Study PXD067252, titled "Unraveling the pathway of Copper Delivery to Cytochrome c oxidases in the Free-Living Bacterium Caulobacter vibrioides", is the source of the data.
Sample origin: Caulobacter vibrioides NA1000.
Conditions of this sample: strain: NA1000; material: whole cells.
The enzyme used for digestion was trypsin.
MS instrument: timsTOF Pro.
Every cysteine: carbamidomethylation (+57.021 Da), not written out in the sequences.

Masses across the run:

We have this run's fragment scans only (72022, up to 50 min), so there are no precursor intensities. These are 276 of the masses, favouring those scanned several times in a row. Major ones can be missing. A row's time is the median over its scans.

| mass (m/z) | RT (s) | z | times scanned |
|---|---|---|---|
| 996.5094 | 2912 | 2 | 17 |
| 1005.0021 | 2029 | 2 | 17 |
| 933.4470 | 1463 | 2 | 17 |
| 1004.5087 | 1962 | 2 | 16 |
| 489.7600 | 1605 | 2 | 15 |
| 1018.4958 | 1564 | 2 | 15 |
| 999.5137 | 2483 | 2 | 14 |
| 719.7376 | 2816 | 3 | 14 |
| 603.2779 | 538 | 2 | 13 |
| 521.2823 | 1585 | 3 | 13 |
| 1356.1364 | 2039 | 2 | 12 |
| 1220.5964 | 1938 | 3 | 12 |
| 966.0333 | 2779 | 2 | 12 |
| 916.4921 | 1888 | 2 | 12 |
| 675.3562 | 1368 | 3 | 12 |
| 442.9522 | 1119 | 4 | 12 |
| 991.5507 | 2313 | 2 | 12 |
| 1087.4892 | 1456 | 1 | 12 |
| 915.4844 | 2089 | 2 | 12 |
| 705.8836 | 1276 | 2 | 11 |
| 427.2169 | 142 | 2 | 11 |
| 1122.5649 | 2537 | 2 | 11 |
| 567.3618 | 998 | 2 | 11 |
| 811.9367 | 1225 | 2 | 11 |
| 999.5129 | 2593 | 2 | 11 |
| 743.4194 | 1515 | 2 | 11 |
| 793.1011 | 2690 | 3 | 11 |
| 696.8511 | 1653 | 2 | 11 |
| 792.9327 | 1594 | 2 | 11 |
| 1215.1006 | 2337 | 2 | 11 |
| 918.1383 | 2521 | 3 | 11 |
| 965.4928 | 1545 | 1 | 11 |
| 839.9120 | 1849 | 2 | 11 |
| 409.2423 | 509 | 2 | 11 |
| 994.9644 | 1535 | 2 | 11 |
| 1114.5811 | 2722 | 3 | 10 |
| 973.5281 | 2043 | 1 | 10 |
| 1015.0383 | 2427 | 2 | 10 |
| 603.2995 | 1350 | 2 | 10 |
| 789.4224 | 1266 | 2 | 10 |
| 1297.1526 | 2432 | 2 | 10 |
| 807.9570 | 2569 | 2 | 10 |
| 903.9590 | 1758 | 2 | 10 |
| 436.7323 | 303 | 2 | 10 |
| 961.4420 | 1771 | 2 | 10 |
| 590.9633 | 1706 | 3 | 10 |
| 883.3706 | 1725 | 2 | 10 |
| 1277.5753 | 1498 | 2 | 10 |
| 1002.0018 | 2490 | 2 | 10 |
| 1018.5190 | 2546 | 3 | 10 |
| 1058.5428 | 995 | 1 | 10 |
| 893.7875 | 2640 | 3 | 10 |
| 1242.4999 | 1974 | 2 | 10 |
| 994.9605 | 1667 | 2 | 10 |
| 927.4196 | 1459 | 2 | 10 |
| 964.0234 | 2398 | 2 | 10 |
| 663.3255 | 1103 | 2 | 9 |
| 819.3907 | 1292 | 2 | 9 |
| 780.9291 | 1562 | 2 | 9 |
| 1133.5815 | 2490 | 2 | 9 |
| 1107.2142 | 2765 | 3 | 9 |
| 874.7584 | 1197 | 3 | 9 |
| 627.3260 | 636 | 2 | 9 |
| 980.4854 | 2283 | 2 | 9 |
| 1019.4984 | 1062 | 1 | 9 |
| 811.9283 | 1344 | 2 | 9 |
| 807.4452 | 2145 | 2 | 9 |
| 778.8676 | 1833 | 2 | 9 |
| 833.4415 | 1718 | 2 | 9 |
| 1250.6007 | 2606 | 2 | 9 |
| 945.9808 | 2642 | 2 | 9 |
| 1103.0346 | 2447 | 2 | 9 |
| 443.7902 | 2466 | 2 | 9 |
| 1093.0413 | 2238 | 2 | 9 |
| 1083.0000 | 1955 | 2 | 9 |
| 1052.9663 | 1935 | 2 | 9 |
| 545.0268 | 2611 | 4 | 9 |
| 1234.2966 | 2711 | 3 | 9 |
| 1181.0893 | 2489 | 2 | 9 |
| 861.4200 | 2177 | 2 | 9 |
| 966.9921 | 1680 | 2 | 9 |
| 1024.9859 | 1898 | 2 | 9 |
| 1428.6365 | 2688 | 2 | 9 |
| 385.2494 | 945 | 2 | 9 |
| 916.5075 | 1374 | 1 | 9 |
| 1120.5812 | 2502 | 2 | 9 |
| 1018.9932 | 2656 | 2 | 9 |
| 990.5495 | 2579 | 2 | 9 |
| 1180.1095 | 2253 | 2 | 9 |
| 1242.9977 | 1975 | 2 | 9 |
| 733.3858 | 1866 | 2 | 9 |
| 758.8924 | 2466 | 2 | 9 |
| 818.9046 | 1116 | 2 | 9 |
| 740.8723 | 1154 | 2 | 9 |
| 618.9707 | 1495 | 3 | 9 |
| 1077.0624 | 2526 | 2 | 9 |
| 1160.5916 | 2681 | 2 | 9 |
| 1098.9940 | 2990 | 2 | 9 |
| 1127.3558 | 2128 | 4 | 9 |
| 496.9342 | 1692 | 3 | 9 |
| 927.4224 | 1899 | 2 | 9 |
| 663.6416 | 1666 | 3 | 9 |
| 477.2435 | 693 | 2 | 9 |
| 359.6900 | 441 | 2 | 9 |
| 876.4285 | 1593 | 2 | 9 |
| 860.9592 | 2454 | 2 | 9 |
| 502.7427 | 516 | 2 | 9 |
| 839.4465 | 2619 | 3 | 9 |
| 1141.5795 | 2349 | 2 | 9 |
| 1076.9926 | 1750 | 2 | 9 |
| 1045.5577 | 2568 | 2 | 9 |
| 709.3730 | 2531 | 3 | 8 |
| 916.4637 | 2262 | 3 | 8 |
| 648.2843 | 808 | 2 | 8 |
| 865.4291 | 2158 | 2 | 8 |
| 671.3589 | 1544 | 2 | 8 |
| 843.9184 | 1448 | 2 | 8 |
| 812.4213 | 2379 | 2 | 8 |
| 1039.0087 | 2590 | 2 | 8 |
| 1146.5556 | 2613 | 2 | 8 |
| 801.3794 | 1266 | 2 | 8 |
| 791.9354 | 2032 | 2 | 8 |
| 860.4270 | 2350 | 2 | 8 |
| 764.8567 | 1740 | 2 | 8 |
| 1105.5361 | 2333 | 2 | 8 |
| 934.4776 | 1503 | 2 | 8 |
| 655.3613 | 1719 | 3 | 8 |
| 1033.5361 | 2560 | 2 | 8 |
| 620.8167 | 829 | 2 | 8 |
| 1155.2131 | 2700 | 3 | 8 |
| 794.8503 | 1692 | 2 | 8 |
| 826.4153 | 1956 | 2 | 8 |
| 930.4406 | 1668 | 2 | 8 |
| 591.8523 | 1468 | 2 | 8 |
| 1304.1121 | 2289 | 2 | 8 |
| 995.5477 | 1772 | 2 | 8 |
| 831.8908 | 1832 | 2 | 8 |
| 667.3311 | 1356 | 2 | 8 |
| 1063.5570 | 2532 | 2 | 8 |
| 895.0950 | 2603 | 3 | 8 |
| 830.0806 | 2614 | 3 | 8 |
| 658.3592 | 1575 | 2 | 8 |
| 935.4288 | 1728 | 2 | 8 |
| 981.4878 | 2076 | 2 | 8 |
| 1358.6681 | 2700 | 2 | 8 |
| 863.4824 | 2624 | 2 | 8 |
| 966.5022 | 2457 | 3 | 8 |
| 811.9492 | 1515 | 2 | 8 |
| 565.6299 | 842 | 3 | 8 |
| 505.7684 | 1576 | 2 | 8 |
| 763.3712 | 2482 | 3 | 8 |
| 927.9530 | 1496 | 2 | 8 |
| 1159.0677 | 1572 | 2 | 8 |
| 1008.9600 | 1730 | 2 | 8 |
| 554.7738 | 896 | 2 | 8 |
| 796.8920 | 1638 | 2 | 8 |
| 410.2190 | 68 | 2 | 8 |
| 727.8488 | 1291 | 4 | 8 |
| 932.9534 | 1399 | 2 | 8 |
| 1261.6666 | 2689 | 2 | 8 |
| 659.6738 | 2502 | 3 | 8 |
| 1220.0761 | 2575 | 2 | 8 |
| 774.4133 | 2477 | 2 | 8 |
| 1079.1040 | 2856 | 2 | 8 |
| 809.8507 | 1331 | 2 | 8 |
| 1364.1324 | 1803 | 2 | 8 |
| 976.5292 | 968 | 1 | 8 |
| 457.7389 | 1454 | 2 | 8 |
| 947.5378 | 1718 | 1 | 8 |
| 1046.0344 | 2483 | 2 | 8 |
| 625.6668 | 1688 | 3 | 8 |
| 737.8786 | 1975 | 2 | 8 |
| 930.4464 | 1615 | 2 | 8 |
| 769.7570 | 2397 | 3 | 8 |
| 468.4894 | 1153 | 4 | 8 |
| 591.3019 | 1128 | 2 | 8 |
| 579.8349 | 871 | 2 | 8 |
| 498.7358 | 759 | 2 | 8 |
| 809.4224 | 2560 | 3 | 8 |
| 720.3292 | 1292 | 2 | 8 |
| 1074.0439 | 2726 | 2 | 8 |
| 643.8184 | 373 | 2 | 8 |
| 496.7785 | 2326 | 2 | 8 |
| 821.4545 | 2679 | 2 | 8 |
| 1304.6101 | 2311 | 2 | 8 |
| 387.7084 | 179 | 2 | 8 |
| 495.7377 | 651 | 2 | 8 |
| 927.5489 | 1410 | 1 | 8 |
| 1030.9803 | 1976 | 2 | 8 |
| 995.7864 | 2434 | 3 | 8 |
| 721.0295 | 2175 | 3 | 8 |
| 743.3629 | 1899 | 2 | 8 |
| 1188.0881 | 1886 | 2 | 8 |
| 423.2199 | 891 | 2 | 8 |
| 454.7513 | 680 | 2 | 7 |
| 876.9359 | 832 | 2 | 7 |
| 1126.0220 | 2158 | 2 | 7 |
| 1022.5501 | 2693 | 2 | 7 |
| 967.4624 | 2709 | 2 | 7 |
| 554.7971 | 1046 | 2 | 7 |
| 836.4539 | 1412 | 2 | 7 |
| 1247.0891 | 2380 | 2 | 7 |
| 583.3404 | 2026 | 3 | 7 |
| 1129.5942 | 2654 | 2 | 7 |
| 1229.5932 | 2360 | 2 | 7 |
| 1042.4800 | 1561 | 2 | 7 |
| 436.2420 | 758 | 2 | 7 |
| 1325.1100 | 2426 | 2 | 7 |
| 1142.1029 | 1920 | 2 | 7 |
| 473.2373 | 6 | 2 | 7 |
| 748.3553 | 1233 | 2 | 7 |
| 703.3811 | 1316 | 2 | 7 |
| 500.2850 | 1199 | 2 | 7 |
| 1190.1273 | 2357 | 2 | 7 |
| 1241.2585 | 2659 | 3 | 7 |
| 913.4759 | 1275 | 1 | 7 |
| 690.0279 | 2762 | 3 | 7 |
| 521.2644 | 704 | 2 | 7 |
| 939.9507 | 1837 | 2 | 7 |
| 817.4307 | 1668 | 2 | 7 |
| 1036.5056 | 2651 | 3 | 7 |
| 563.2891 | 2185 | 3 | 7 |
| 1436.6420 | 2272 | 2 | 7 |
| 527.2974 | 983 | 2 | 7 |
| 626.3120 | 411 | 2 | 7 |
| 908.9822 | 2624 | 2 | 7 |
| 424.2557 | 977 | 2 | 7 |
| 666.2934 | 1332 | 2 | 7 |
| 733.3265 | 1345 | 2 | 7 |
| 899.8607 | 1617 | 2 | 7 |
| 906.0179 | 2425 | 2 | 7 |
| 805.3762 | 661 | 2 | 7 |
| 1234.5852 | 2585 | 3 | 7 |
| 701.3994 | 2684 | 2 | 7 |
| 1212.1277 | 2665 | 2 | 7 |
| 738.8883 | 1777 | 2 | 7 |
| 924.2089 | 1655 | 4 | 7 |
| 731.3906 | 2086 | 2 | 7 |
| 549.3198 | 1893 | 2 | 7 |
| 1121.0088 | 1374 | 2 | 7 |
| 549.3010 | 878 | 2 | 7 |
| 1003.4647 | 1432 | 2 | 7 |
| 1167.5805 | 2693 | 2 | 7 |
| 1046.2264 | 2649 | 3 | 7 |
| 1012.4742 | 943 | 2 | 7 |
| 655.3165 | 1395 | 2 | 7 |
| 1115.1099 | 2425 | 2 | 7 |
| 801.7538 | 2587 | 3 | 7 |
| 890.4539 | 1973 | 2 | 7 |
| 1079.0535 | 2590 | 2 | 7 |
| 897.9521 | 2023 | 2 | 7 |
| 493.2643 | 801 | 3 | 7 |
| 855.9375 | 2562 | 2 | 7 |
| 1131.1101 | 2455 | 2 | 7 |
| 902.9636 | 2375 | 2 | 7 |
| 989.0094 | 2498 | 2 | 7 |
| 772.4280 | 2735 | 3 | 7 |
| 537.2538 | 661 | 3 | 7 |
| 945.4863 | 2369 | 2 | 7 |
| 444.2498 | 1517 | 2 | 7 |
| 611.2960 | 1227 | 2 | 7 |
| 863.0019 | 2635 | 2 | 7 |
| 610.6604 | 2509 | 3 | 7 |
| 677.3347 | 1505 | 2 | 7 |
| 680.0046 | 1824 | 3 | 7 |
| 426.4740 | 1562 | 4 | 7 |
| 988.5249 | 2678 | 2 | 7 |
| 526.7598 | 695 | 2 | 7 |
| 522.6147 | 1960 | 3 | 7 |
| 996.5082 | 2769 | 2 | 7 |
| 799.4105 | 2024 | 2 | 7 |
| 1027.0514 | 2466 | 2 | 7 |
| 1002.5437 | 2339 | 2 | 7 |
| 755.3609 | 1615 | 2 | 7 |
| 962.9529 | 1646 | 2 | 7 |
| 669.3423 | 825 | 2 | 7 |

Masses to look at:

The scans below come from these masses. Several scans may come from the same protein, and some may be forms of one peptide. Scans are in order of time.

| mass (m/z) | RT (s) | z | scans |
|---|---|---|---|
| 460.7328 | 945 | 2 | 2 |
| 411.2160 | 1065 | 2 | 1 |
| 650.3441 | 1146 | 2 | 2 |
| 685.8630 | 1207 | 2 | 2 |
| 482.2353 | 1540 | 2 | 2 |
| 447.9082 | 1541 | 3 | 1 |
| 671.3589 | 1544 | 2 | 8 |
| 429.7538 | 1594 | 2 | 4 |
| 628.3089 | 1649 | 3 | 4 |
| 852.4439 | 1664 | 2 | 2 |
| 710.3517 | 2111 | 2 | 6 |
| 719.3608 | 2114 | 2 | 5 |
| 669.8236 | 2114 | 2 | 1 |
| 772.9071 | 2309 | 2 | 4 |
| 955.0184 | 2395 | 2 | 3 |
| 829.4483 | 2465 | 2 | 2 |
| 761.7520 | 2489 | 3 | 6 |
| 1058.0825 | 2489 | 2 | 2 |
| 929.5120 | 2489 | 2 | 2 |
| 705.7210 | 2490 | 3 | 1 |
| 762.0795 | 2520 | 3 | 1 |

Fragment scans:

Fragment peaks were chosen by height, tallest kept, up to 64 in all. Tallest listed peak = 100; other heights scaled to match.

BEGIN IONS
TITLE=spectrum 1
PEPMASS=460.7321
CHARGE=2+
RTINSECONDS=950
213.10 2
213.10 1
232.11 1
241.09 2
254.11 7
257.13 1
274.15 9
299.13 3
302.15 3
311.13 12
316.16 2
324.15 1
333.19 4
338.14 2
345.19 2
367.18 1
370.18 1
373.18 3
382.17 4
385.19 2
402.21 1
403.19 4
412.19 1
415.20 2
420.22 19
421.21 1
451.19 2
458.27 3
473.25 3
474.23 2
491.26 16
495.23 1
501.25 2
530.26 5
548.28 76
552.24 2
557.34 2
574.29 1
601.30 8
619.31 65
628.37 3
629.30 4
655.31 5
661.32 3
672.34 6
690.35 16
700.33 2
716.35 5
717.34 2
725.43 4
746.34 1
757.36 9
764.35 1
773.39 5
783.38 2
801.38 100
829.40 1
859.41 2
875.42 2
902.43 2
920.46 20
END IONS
Peak labels:
333.19: y3
420.22: y4
491.26: y5
548.28: y6
619.31: y7
690.35: y8
773.39: y9
302.15: b3
373.18: b4
501.25: b6
746.34: b9
316.16: y3-NH3
402.21: y4-H2O
403.19: y4-NH3
473.25: y5-H2O
474.23: y5-NH3
672.34: y8-H2O
213.10: b2-H2O
274.15: a3
345.19: a4
920.46: precursor
Match: FT(-18.01)AAGASTGR (0.90)

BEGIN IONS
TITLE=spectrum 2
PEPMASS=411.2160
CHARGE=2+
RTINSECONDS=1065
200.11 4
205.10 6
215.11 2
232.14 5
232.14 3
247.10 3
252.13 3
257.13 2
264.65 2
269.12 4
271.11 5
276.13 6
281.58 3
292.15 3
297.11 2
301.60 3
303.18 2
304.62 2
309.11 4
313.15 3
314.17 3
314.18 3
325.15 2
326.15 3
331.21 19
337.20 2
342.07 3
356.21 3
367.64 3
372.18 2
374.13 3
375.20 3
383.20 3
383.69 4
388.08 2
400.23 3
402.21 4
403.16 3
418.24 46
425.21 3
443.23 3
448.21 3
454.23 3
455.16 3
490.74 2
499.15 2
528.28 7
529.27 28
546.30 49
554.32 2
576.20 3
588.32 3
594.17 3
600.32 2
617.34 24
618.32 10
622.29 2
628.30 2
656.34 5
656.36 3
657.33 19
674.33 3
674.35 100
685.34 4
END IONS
Peak labels:
232.14: y2
331.21: y3
418.24: y4
546.30: y5
617.34: y6
674.35: y7
205.10: b2
276.13: b3
215.11: y2-NH3
314.18: y3-NH3
400.23: y4-H2O
528.28: y5-H2O
529.27: y5-NH3
264.65: y5-H2O^2+
600.32: y6-NH3
656.34: y7-H2O
657.33: y7-NH3
402.21: precursor-H2O^2+
257.13: GAQ internal
Match: FGAQSVGR (0.99)

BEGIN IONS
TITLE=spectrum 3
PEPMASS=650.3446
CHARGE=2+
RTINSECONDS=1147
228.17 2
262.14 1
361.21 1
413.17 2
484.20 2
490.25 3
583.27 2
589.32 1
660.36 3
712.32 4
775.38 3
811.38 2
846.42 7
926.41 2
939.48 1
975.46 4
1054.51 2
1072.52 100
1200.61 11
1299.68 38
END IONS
Peak labels:
262.14: y2
361.21: y3
490.25: y4
589.32: y5
660.36: y6
775.38: y7
846.42: y8
975.46: y9
1072.52: y10
1200.61: y11
228.17: b2
939.48: b9
1054.51: y10-H2O
1299.68: precursor
413.17: PEAD internal
484.20: PEADA internal
583.27: PEADAV internal
Match: VKPEADAVEVDK (0.99)

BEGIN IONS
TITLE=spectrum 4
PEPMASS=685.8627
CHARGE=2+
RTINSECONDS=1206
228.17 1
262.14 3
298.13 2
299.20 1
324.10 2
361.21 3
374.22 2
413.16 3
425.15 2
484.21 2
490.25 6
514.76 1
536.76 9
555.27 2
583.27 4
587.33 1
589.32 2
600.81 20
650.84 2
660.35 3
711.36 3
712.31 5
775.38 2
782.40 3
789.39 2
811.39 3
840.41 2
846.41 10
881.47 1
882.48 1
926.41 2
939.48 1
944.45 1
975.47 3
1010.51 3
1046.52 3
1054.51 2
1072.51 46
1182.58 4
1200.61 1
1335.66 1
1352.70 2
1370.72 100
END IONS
Relative to scan 3, this peptide measures about 71.04 Da heavier. The peaks in common include scan 3's y4, y5, y6, y7, y8, y9, y10 and y11. Shifted by that mass: that scan's b2 to 299.20 (b3 here), b9 to 1010.51 (b10 here).
Peak labels:
262.14: y2
361.21: y3
490.25: y4
589.32: y5
660.35: y6
775.38: y7
846.41: y8
975.47: y9
1072.51: y10
536.76: y10^2+
1200.61: y11
600.81: y11^2+
299.20: b3
711.36: b7
782.40: b8
881.47: b9
1010.51: b10
1054.51: y10-H2O
1182.58: y11-H2O
1370.72: precursor
228.17: VK internal
413.16: PEAD internal
484.21: PEADA internal
583.27: PEADAV internal
Match: AVKPEADAVEVDK (0.99)

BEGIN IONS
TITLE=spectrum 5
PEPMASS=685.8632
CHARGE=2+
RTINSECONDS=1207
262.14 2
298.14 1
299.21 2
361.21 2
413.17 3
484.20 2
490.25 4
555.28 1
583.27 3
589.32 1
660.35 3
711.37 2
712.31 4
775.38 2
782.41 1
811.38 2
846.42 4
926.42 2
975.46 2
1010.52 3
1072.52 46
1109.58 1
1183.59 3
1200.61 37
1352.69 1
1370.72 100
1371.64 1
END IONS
Same precursor as scan 4 and at about the same time. The peaks in common include that scan's y4, y5, y6, y7, y8, y9, y10 and y11.
Peak labels:
262.14: y2
361.21: y3
490.25: y4
589.32: y5
660.35: y6
775.38: y7
846.42: y8
975.46: y9
1072.52: y10
1200.61: y11
299.21: b3
711.37: b7
782.41: b8
1010.52: b10
1109.58: b11
1183.59: y11-NH3
1370.72: precursor
413.17: PEAD internal
484.20: PEADA internal
583.27: PEADAV internal
Match: AVKPEADAVEVDK (0.99)

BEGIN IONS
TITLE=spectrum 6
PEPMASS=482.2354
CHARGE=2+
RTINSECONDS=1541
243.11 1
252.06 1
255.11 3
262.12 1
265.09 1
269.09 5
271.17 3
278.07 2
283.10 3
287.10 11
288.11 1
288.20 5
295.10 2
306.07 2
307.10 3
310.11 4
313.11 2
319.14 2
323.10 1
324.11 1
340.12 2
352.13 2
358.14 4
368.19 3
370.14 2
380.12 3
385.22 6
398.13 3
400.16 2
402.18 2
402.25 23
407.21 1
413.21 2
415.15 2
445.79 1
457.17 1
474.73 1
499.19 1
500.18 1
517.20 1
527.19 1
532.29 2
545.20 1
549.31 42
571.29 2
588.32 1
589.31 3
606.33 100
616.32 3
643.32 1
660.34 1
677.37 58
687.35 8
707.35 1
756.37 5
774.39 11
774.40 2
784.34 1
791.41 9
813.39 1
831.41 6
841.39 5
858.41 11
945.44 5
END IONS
Peak labels:
288.20: y2
402.25: y3
549.31: y4
606.33: y5
677.37: y6
791.41: y7
287.10: b3
358.14: b4
415.15: b5
271.17: y2-NH3
385.22: y3-NH3
532.29: y4-NH3
589.31: y5-NH3
660.34: y6-NH3
774.39: y7-NH3
831.41: y8-NH3
269.09: b3-H2O
340.12: b4-H2O
398.13: b5-NH3
545.20: b6-NH3
243.11: GNA internal
262.12: FN internal
319.14: GFN internal
Match: DGNAGFNIR (0.99)

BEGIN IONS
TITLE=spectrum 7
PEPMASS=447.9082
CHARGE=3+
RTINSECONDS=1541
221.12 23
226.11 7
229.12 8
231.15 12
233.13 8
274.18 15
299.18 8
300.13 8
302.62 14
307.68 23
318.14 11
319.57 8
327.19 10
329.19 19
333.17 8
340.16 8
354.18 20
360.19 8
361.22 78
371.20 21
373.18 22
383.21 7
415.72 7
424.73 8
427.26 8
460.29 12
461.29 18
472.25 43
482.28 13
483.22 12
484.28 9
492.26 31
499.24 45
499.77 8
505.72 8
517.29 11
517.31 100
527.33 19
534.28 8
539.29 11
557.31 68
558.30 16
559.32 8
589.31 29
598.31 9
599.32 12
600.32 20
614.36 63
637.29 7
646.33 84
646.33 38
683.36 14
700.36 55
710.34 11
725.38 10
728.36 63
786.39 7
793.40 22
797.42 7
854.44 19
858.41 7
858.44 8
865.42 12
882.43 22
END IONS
Peak labels:
274.18: y2
361.22: y3
460.29: y4
517.31: y5
614.36: y6
307.68: y6^2+
858.44: y8
557.31: y10^2+
229.12: b2
484.28: b4
599.32: b5
728.36: b6
882.43: b8
725.38: y7-H2O
710.34: b6-H2O
865.42: b8-NH3
700.36: a6
854.44: a8
Match: DLVRDEPGVSVR (0.99)
Probably mixed in: TFGPYGPR/2 at m/z 447.72, with y4 492.26, y5 589.31, y6 646.33, y7 793.40

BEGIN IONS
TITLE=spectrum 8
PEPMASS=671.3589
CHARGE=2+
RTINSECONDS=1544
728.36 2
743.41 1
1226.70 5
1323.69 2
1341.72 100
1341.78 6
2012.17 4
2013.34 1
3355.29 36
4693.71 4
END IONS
Peak labels:
743.41: y7
1226.70: y11
728.36: b6
1341.72: precursor
Match: DLVRDEPGVSVR (0.90)

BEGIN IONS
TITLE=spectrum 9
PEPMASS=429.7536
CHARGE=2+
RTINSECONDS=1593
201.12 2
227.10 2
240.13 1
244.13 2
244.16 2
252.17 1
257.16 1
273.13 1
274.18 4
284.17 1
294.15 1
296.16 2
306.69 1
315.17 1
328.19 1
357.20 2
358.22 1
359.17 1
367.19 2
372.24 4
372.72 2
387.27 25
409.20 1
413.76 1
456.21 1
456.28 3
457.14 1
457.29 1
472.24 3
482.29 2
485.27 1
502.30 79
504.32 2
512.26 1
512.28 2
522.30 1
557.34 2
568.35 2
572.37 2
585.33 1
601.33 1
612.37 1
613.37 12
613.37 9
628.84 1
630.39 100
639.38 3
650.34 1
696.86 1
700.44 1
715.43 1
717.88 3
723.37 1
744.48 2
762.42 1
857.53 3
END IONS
Peak labels:
274.18: y2
387.27: y3
502.30: y4
630.39: y5
372.24: y6^2+
472.24: b4
585.33: b5
257.16: y2-NH3
485.27: y4-NH3
613.37: y5-NH3
306.69: y5-H2O^2+
201.12: a2
244.13: KD internal
328.19: DLV internal
456.28: KDLV internal
Match: DIKDLVR (0.99)

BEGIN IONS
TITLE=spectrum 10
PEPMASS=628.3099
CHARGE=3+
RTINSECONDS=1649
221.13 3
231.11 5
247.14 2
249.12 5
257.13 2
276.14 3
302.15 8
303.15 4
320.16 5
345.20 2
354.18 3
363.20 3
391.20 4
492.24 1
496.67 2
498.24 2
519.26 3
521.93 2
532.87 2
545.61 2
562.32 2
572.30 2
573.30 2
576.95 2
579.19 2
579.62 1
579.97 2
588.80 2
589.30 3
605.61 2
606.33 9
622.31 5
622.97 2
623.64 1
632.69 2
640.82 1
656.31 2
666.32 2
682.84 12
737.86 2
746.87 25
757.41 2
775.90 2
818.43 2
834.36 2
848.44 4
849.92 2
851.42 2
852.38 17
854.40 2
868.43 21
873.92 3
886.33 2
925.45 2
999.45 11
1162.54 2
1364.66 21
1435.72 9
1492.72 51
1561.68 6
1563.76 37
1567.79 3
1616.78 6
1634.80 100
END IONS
Peak labels:
606.33: y5
848.44: y8
588.80: y11^2+
1364.66: y13
682.84: y13^2+
1435.72: y14
1492.72: y15
746.87: y15^2+
1563.76: y16
521.93: y16^3+
1634.80: y17
545.61: y17^3+
868.43: y18^2+
249.12: b2
320.16: b3
391.20: b4
519.26: b6
737.86: y15-H2O^2+
1616.78: y17-H2O
231.11: b2-H2O
302.15: b3-H2O
221.13: a2
363.20: a4
622.31: precursor-H2O^3+
589.30: y11^2+ M+1
Match: FTAAGASTGRDGNAGFNIR (0.99)

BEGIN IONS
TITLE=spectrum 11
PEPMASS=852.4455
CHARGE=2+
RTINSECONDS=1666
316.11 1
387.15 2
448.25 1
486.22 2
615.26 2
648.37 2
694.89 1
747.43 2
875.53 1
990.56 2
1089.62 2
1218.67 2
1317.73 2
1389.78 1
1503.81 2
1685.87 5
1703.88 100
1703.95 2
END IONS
Peak labels:
448.25: y4
648.37: y6
747.43: y7
875.53: y8
990.56: y9
1089.62: y10
1218.67: y11
1317.73: y12
694.89: y13^2+
1503.81: y14
316.11: b3
387.15: b4
486.22: b5
615.26: b6
1703.88: precursor
Match: EADAVEVDKVTVTATR (0.99)

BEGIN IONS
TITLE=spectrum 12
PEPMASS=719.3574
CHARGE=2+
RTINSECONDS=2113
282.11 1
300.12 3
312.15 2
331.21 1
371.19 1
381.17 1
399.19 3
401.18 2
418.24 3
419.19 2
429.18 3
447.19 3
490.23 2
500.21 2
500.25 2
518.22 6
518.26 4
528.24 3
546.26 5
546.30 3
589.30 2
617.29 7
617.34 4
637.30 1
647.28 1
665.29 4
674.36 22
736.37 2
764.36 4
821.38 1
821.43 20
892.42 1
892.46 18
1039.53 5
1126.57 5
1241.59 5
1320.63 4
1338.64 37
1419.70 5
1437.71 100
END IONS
Compared with scan 2, the neutral mass is about 616.28 Da heavier. The peaks in common include that scan's y3, y4, y5, y6 and y7. Shifted by that mass: that scan's b2 to 821.38 (b8 here), b3 to 892.42 (b9 here).
Peak labels:
331.21: y3
418.24: y4
546.30: y5
617.34: y6
674.36: y7
821.43: y8
892.46: y9
1039.53: y10
1126.57: y11
1241.59: y12
1338.64: y13
312.15: b3
399.19: b4
546.26: b5
617.29: b6
764.36: b7
821.38: b8
892.42: b9
1320.63: y13-H2O
381.17: b4-H2O
528.24: b5-H2O
371.19: a4
518.26: a5
589.30: a6
736.37: a7
1437.71: precursor
282.11: PDS-H2O internal
300.12: PDS internal
447.19: PDSF internal
518.22: PDSFA internal
665.29: PDSFAF internal
Match: VPDSFAFGAQSVGR (0.99)

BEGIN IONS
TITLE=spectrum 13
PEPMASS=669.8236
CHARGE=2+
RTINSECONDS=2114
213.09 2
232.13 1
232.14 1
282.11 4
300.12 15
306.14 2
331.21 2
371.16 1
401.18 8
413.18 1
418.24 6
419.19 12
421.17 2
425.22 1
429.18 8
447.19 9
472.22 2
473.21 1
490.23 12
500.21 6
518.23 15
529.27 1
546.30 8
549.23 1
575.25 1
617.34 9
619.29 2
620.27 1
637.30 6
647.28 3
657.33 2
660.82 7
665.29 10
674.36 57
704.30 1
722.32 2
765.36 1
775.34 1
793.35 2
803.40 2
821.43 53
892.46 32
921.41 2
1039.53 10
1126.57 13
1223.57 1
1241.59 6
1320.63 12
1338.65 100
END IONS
Against scan 12, this peptide measures about 99.07 Da lighter. Shared peaks include scan 12's y5, y6, y7, y8, y9, y10, y11 and y12. Moved by the same mass: scan 12's b3 to 213.09 (b2 here), b4 to 300.12 (b3 here), b5 to 447.19 (b4 here), b6 to 518.23 (b5 here), b7 to 665.29 (b6 here).
Peak labels:
232.14: y2
331.21: y3
418.24: y4
546.30: y5
617.34: y6
674.36: y7
821.43: y8
892.46: y9
1039.53: y10
1126.57: y11
1241.59: y12
213.09: b2
300.12: b3
447.19: b4
518.23: b5
665.29: b6
722.32: b7
793.35: b8
921.41: b9
529.27: y5-NH3
657.33: y7-NH3
1223.57: y12-H2O
282.11: b3-H2O
429.18: b4-H2O
500.21: b5-H2O
647.28: b6-H2O
704.30: b7-H2O
775.34: b8-H2O
419.19: a4
490.23: a5
637.30: a6
765.36: a8
660.82: precursor-H2O^2+
1338.65: precursor
306.14: SFA internal
421.17: DSFA internal
Match: PDSFAFGAQSVGR (0.99)

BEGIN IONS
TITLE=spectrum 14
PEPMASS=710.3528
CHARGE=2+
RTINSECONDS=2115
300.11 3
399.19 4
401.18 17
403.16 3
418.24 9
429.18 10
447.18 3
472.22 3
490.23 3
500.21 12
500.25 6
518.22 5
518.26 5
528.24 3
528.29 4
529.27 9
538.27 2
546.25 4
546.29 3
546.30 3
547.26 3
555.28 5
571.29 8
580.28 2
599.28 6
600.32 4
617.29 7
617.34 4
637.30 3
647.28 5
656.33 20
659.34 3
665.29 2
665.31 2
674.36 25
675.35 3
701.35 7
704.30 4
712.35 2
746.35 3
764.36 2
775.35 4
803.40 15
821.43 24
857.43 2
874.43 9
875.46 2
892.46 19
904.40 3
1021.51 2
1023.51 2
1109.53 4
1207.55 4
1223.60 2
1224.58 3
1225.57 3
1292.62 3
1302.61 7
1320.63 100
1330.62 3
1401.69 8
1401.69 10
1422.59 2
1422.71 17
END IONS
Peak labels:
418.24: y4
546.30: y5
617.34: y6
674.36: y7
821.43: y8
892.46: y9
1223.60: y12
1320.63: y13
528.24: b5
599.28: b6
746.35: b7
528.29: y5-H2O
529.27: y5-NH3
803.40: y8-H2O
1021.51: y10-H2O
1109.53: y11-NH3
555.28: y11-NH3^2+
1302.61: y13-H2O
500.25: a5
571.29: a6
701.35: precursor-H2O^2+
403.16: D(-18.01)SFA internal
429.18: PD(-18.01)SF internal
500.21: PD(-18.01)SFA internal
647.28: PD(-18.01)SFAF internal
Match: VPD(-18.01)SFAFGAQSVGR (0.35); else VPDS(-18.01)FAFGAQSVGR (0.25)

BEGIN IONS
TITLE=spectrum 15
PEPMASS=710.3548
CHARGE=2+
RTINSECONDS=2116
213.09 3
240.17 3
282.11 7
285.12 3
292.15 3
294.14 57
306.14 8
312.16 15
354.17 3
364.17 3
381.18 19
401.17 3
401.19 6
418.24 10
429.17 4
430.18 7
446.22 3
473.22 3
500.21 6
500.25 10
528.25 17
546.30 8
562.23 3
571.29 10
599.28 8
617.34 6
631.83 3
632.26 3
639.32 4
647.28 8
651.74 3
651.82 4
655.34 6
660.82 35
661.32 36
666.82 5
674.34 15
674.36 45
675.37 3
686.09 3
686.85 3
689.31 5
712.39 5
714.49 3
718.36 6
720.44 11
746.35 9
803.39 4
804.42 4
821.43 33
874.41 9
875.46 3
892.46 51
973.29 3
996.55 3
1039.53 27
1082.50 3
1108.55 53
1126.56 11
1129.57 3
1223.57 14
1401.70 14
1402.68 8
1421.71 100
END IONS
Compared with scan 12, the neutral mass is about 18.01 Da lighter. Recurring here: scan 12's b3, y4, y5, y6, y7, y8, y9 and y10. Shifted by that mass: scan 12's b4 to 381.18, b5 to 528.25, b6 to 599.28, b7 to 746.35, b9 to 874.41.
Peak labels:
418.24: y4
546.30: y5
617.34: y6
674.36: y7
821.43: y8
892.46: y9
1039.53: y10
1108.55: y11
1223.57: y12
660.82: y13^2+
312.16: b3
381.18: b4
528.25: b5
599.28: b6
746.35: b7
874.41: b9
651.82: y13-H2O^2+
294.14: b3-H2O
500.25: a5
571.29: a6
718.36: a7
213.09: PD internal
282.11: PDS(-18.01) internal
429.17: PDS(-18.01)F internal
500.21: PDS(-18.01)FA internal
647.28: PDS(-18.01)FAF internal
661.32: y13^2+ M+1
Match: VPDS(-18.01)FAFGAQSVGR (0.85); else VPD(-18.01)SFAFGAQSVGR (0.05)

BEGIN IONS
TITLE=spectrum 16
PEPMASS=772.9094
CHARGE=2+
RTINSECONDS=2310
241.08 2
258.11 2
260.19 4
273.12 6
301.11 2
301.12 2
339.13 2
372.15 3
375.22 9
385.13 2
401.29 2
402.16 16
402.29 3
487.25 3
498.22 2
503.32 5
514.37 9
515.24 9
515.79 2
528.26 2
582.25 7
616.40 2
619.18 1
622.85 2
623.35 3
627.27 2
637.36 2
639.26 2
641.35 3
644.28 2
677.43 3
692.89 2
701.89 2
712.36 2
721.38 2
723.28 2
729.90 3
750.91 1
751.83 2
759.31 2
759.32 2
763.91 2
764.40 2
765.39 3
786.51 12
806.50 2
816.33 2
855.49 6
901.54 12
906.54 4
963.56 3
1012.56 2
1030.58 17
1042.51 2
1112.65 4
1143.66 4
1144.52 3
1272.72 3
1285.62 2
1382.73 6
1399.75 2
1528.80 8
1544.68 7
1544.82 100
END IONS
Peak labels:
260.19: y2
375.22: y3
503.32: y4
616.40: y5
786.51: y7
901.54: y8
1030.58: y9
515.79: y9^2+
1143.66: y10
1272.72: y11
273.12: b3
402.16: b4
515.24: b5
644.28: b6
759.32: b7
816.33: b8
1042.51: b10
1285.62: b12
1012.56: y9-H2O
1382.73: y12-H2O
385.13: b4-NH3
498.22: b5-NH3
627.27: b6-NH3
487.25: a5
763.91: precursor-H2O^2+
764.40: precursor-NH3^2+
1544.82: precursor
Match: SGQEIEDGLIKDIK (0.99)

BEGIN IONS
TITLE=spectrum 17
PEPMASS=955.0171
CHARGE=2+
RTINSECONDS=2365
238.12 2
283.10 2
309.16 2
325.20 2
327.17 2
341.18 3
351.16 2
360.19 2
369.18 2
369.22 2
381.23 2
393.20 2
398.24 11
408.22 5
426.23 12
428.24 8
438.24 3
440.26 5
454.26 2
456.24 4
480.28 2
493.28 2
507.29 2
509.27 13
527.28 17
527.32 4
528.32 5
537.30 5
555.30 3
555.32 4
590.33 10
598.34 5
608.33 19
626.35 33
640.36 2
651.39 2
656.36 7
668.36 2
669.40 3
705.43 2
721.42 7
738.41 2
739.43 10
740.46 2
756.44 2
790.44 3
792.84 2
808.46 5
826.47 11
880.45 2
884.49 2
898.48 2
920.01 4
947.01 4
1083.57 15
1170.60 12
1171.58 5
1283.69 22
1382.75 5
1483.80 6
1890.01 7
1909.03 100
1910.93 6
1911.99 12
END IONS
Peak labels:
527.32: y5
656.36: y6
898.48: y8
1083.57: y10
1170.60: y11
1283.69: y12
1382.75: y13
1483.80: y14
327.17: b4
426.23: b5
527.28: b6
626.35: b7
739.43: b8
826.47: b9
309.16: b4-H2O
408.22: b5-H2O
509.27: b6-H2O
608.33: b7-H2O
721.42: b8-H2O
808.46: b9-H2O
398.24: a5
1909.03: precursor
456.24: PASVT internal
Match: APASVTVISGQEIED(-18.01)GLIK (0.70); else APASVTVISGQEIE(-18.01)DGLIK (0.10)

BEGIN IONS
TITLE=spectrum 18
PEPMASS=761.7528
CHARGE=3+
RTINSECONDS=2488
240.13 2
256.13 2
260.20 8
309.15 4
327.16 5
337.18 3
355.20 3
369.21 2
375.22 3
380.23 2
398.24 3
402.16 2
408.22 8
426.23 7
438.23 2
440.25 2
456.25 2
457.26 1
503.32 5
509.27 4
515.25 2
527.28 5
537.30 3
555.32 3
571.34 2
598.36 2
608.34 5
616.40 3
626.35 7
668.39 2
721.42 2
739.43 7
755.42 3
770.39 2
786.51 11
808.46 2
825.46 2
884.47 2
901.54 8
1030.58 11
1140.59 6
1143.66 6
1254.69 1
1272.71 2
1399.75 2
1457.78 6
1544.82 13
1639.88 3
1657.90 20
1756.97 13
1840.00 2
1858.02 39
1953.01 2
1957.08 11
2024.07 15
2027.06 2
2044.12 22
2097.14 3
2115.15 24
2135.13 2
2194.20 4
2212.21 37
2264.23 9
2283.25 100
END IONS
Compared with scan 16, the neutral mass is about 738.43 Da heavier. The peaks in common include scan 16's y3, y4, y5, y7, y8, y9, y10 and y11. Shifted by that mass: that scan's b4 to 1140.59 (b12 here), b12 to 2024.07 (b20 here).
Peak labels:
260.20: y2
375.22: y3
503.32: y4
616.40: y5
786.51: y7
901.54: y8
1030.58: y9
1143.66: y10
1272.71: y11
1457.78: y13
1544.82: y14
1657.90: y15
1756.97: y16
1858.02: y17
1957.08: y18
2044.12: y19
2115.15: y20
2212.21: y21
240.13: b3
327.16: b4
426.23: b5
527.28: b6
626.35: b7
739.43: b8
1140.59: b12
2024.07: b20
1254.69: y11-H2O
1639.88: y15-H2O
1840.00: y17-H2O
2097.14: y20-H2O
2194.20: y21-H2O
309.15: b4-H2O
408.22: b5-H2O
509.27: b6-H2O
608.34: b7-H2O
721.42: b8-H2O
808.46: b9-H2O
398.24: a5
598.36: a7
2283.25: precursor
256.13: PAS internal
355.20: PASV internal
402.16: SGQE internal
456.25: PASVT internal
555.32: PASVTV internal
Match: APASVTVISGQEIEDGLIKDIK (0.99)

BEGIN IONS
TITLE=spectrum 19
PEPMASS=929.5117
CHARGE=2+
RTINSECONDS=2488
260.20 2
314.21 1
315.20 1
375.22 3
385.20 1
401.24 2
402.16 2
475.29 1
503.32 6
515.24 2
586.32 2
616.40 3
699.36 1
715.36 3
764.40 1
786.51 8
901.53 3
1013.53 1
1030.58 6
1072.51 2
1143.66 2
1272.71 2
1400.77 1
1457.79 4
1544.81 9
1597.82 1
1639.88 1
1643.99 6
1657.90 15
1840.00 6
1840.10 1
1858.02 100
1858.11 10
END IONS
Compared with scan 16, the neutral mass is about 313.20 Da heavier. The peaks in common include that scan's y3, y4, y5, y7, y8, y9, y10 and y11. Moved by the same mass: scan 16's b3 to 586.32 (b6 here), b4 to 715.36 (b7 here), b7 to 1072.51 (b10 here).
Peak labels:
260.20: y2
375.22: y3
503.32: y4
616.40: y5
786.51: y7
901.53: y8
1030.58: y9
1143.66: y10
1272.71: y11
1400.77: y12
1457.79: y13
1544.81: y14
1657.90: y15
314.21: b3
401.24: b4
586.32: b6
715.36: b7
1072.51: b10
764.40: y14-NH3^2+
1639.88: y15-H2O
1858.02: precursor
402.16: SGQE internal
Match: TVISGQEIEDGLIKDIK (0.99)

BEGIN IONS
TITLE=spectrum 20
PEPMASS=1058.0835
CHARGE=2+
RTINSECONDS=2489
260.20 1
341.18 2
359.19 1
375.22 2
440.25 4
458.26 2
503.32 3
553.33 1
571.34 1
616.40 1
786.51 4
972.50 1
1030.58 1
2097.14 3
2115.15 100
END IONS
Relative to scan 18, the neutral mass is about 168.08 Da lighter. Shared peaks include scan 18's y2, y3, y4, y5, y7 and y9. Moved by the same mass: scan 18's b6 to 359.19 (b4 here), b7 to 458.26 (b5 here), b8 to 571.34 (b6 here), b12 to 972.50 (b10 here).
Peak labels:
260.20: y2
375.22: y3
503.32: y4
616.40: y5
786.51: y7
1030.58: y9
359.19: b4
458.26: b5
571.34: b6
972.50: b10
341.18: b4-H2O
440.25: b5-H2O
553.33: b6-H2O
2115.15: precursor
Match: ASVTVISGQEIEDGLIKDIK (0.99)

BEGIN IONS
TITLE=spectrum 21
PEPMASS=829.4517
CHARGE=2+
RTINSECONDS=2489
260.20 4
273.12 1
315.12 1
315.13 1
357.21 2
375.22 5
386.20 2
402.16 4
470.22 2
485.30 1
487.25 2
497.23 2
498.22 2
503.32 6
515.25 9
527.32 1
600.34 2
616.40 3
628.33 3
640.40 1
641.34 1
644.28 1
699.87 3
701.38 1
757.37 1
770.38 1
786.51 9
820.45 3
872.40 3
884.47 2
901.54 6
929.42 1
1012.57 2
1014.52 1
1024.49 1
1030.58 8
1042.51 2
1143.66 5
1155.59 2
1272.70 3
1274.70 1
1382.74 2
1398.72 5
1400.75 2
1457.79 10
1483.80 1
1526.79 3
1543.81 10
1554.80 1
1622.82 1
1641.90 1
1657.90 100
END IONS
Compared with scan 16, the neutral mass is about 113.08 Da heavier. Recurring here: that scan's y3, y4, y5, y7, y8, y9, y10 and y11. Moved by the same mass: that scan's b3 to 386.20 (b4 here), b4 to 515.25 (b5 here), b5 to 628.33 (b6 here), b6 to 757.37 (b7 here), b7 to 872.40 (b8 here).
Peak labels:
260.20: y2
375.22: y3
503.32: y4
616.40: y5
786.51: y7
901.54: y8
1030.58: y9
1143.66: y10
1272.70: y11
1400.75: y12
1457.79: y13
386.20: b4
515.25: b5
628.33: b6
757.37: b7
872.40: b8
929.42: b9
1042.51: b10
1155.59: b11
1398.72: b13
699.87: b13^2+
357.21: y3-H2O
485.30: y4-H2O
1012.57: y9-H2O
1382.74: y12-H2O
1526.79: y14-H2O
497.23: b5-H2O
498.22: b5-NH3
1024.49: b10-H2O
487.25: a5
600.34: a6
820.45: precursor-H2O^2+
1657.90: precursor
273.12: SGQ internal
315.13: GQE internal
402.16: SGQE internal
Match: ISGQEIEDGLIKDIK (0.99)

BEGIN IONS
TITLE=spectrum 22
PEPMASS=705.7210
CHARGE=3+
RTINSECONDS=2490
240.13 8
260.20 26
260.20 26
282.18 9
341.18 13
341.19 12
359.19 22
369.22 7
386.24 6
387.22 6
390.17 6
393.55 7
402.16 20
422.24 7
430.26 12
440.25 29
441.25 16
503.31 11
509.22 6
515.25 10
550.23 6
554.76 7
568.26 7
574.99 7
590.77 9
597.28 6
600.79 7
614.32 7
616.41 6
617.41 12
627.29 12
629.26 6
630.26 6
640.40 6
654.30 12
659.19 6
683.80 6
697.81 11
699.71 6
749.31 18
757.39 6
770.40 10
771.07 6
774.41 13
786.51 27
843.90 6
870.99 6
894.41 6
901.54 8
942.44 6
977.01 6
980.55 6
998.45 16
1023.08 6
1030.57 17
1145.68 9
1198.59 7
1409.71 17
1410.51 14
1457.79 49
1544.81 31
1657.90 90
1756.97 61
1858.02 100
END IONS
The same neutral mass as scan 20, in a different charge state and at about the same time. Shared peaks include that scan's b4, y2, y4, y5, y7 and y9.
Peak labels:
260.20: y2
503.31: y4
616.41: y5
786.51: y7
901.54: y8
1030.57: y9
1457.79: y13
1544.81: y14
1657.90: y15
1756.97: y16
1858.02: y17
359.19: b4
870.99: b17^2+
240.13: b3-H2O
341.19: b4-H2O
440.25: b5-H2O
699.71: precursor-H2O^3+
Match: ASVTVISGQEIEDGLIKDIK (0.99)

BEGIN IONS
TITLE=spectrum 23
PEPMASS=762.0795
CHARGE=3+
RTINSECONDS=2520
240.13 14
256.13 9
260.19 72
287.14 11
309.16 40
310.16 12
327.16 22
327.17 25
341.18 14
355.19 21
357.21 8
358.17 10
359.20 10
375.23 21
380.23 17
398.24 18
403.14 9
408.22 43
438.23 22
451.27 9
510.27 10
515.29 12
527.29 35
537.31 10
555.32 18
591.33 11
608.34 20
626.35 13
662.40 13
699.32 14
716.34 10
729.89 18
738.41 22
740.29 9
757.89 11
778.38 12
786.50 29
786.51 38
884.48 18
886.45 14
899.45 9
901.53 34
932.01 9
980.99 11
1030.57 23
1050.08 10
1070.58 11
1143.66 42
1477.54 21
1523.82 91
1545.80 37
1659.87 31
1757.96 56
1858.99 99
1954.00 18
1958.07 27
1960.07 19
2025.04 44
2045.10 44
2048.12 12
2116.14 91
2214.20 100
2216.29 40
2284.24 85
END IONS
Against scan 18, the neutral mass is about 0.98 Da heavier. The peaks in common include that scan's b6, b7, y2, y3, y7, y8, y9 and y10. Moved by the same mass: scan 18's b20 to 2025.04, y14 to 1545.80, y16 to 1757.96, y17 to 1858.99, y18 to 1958.07.
Peak labels:
260.19: y2
375.23: y3
786.51: y7
901.53: y8
451.27: y8^2+
1030.57: y9
1143.66: y10
729.89: y13^2+
1545.80: y14
1757.96: y16
1858.99: y17
1958.07: y18
2045.10: y19
2116.14: y20
738.41: y21^3+
240.13: b3
327.17: b4
527.29: b6
626.35: b7
2025.04: b20
357.21: y3-H2O
1050.08: y20-NH3^2+
309.16: b4-H2O
408.22: b5-H2O
608.34: b7-H2O
2284.24: precursor
256.13: PAS internal
355.19: PASV internal
555.32: PASVTV internal
Match: APASVTVISGQ(+0.98)EIEDGLIKDIK (0.95)

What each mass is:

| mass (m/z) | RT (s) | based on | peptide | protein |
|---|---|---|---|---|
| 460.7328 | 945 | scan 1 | FT(-18.01)AAGASTGR | hutA |
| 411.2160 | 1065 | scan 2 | FGAQSVGR | hutA |
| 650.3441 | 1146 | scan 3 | VKPEADAVEVDK | hutA |
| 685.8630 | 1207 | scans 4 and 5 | AVKPEADAVEVDK | hutA |
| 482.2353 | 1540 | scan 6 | DGNAGFNIR | hutA |
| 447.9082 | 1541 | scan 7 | DLVRDEPGVSVR | hutA |
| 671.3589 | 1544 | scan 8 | DLVRDEPGVSVR | hutA |
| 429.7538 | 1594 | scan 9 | DIKDLVR | hutA |
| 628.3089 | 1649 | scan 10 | FTAAGASTGRDGNAGFNIR | hutA |
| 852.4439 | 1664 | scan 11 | EADAVEVDKVTVTATR | hutA |
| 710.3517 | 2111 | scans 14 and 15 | VPDS(-18.01)FAFGAQSVGR (site uncertain) | hutA |
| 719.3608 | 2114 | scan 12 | VPDSFAFGAQSVGR | hutA |
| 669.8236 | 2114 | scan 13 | PDSFAFGAQSVGR | hutA |
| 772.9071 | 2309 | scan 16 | SGQEIEDGLIKDIK | hutA |
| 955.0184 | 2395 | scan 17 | APASVTVISGQEIED(-18.01)GLIK (uncertain) | hutA, if the peptide is right |
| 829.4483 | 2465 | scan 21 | ISGQEIEDGLIKDIK | hutA |
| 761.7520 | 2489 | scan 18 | APASVTVISGQEIEDGLIKDIK | hutA |
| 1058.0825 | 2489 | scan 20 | ASVTVISGQEIEDGLIKDIK | hutA |
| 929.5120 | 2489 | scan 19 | TVISGQEIEDGLIKDIK | hutA |
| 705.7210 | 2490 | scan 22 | ASVTVISGQEIEDGLIKDIK | hutA |
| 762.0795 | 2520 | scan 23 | APASVTVISGQ(+0.98)EIEDGLIKDIK | hutA |

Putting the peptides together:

- Scans 1, 2, 3, 4, 5, 6, 7, 8, 9, 10, 11, 12, 13, 15, 16, 18, 19, 20, 21, 22 and 23: 16 peptides of TonB-dependent outer membrane channel HutA (hutA, A0A0H3CA06). These scans cover residues 26-45, 53-86, 92-110 and 126-139 of its 733 residues. Scans 14 and 17 may belong here too.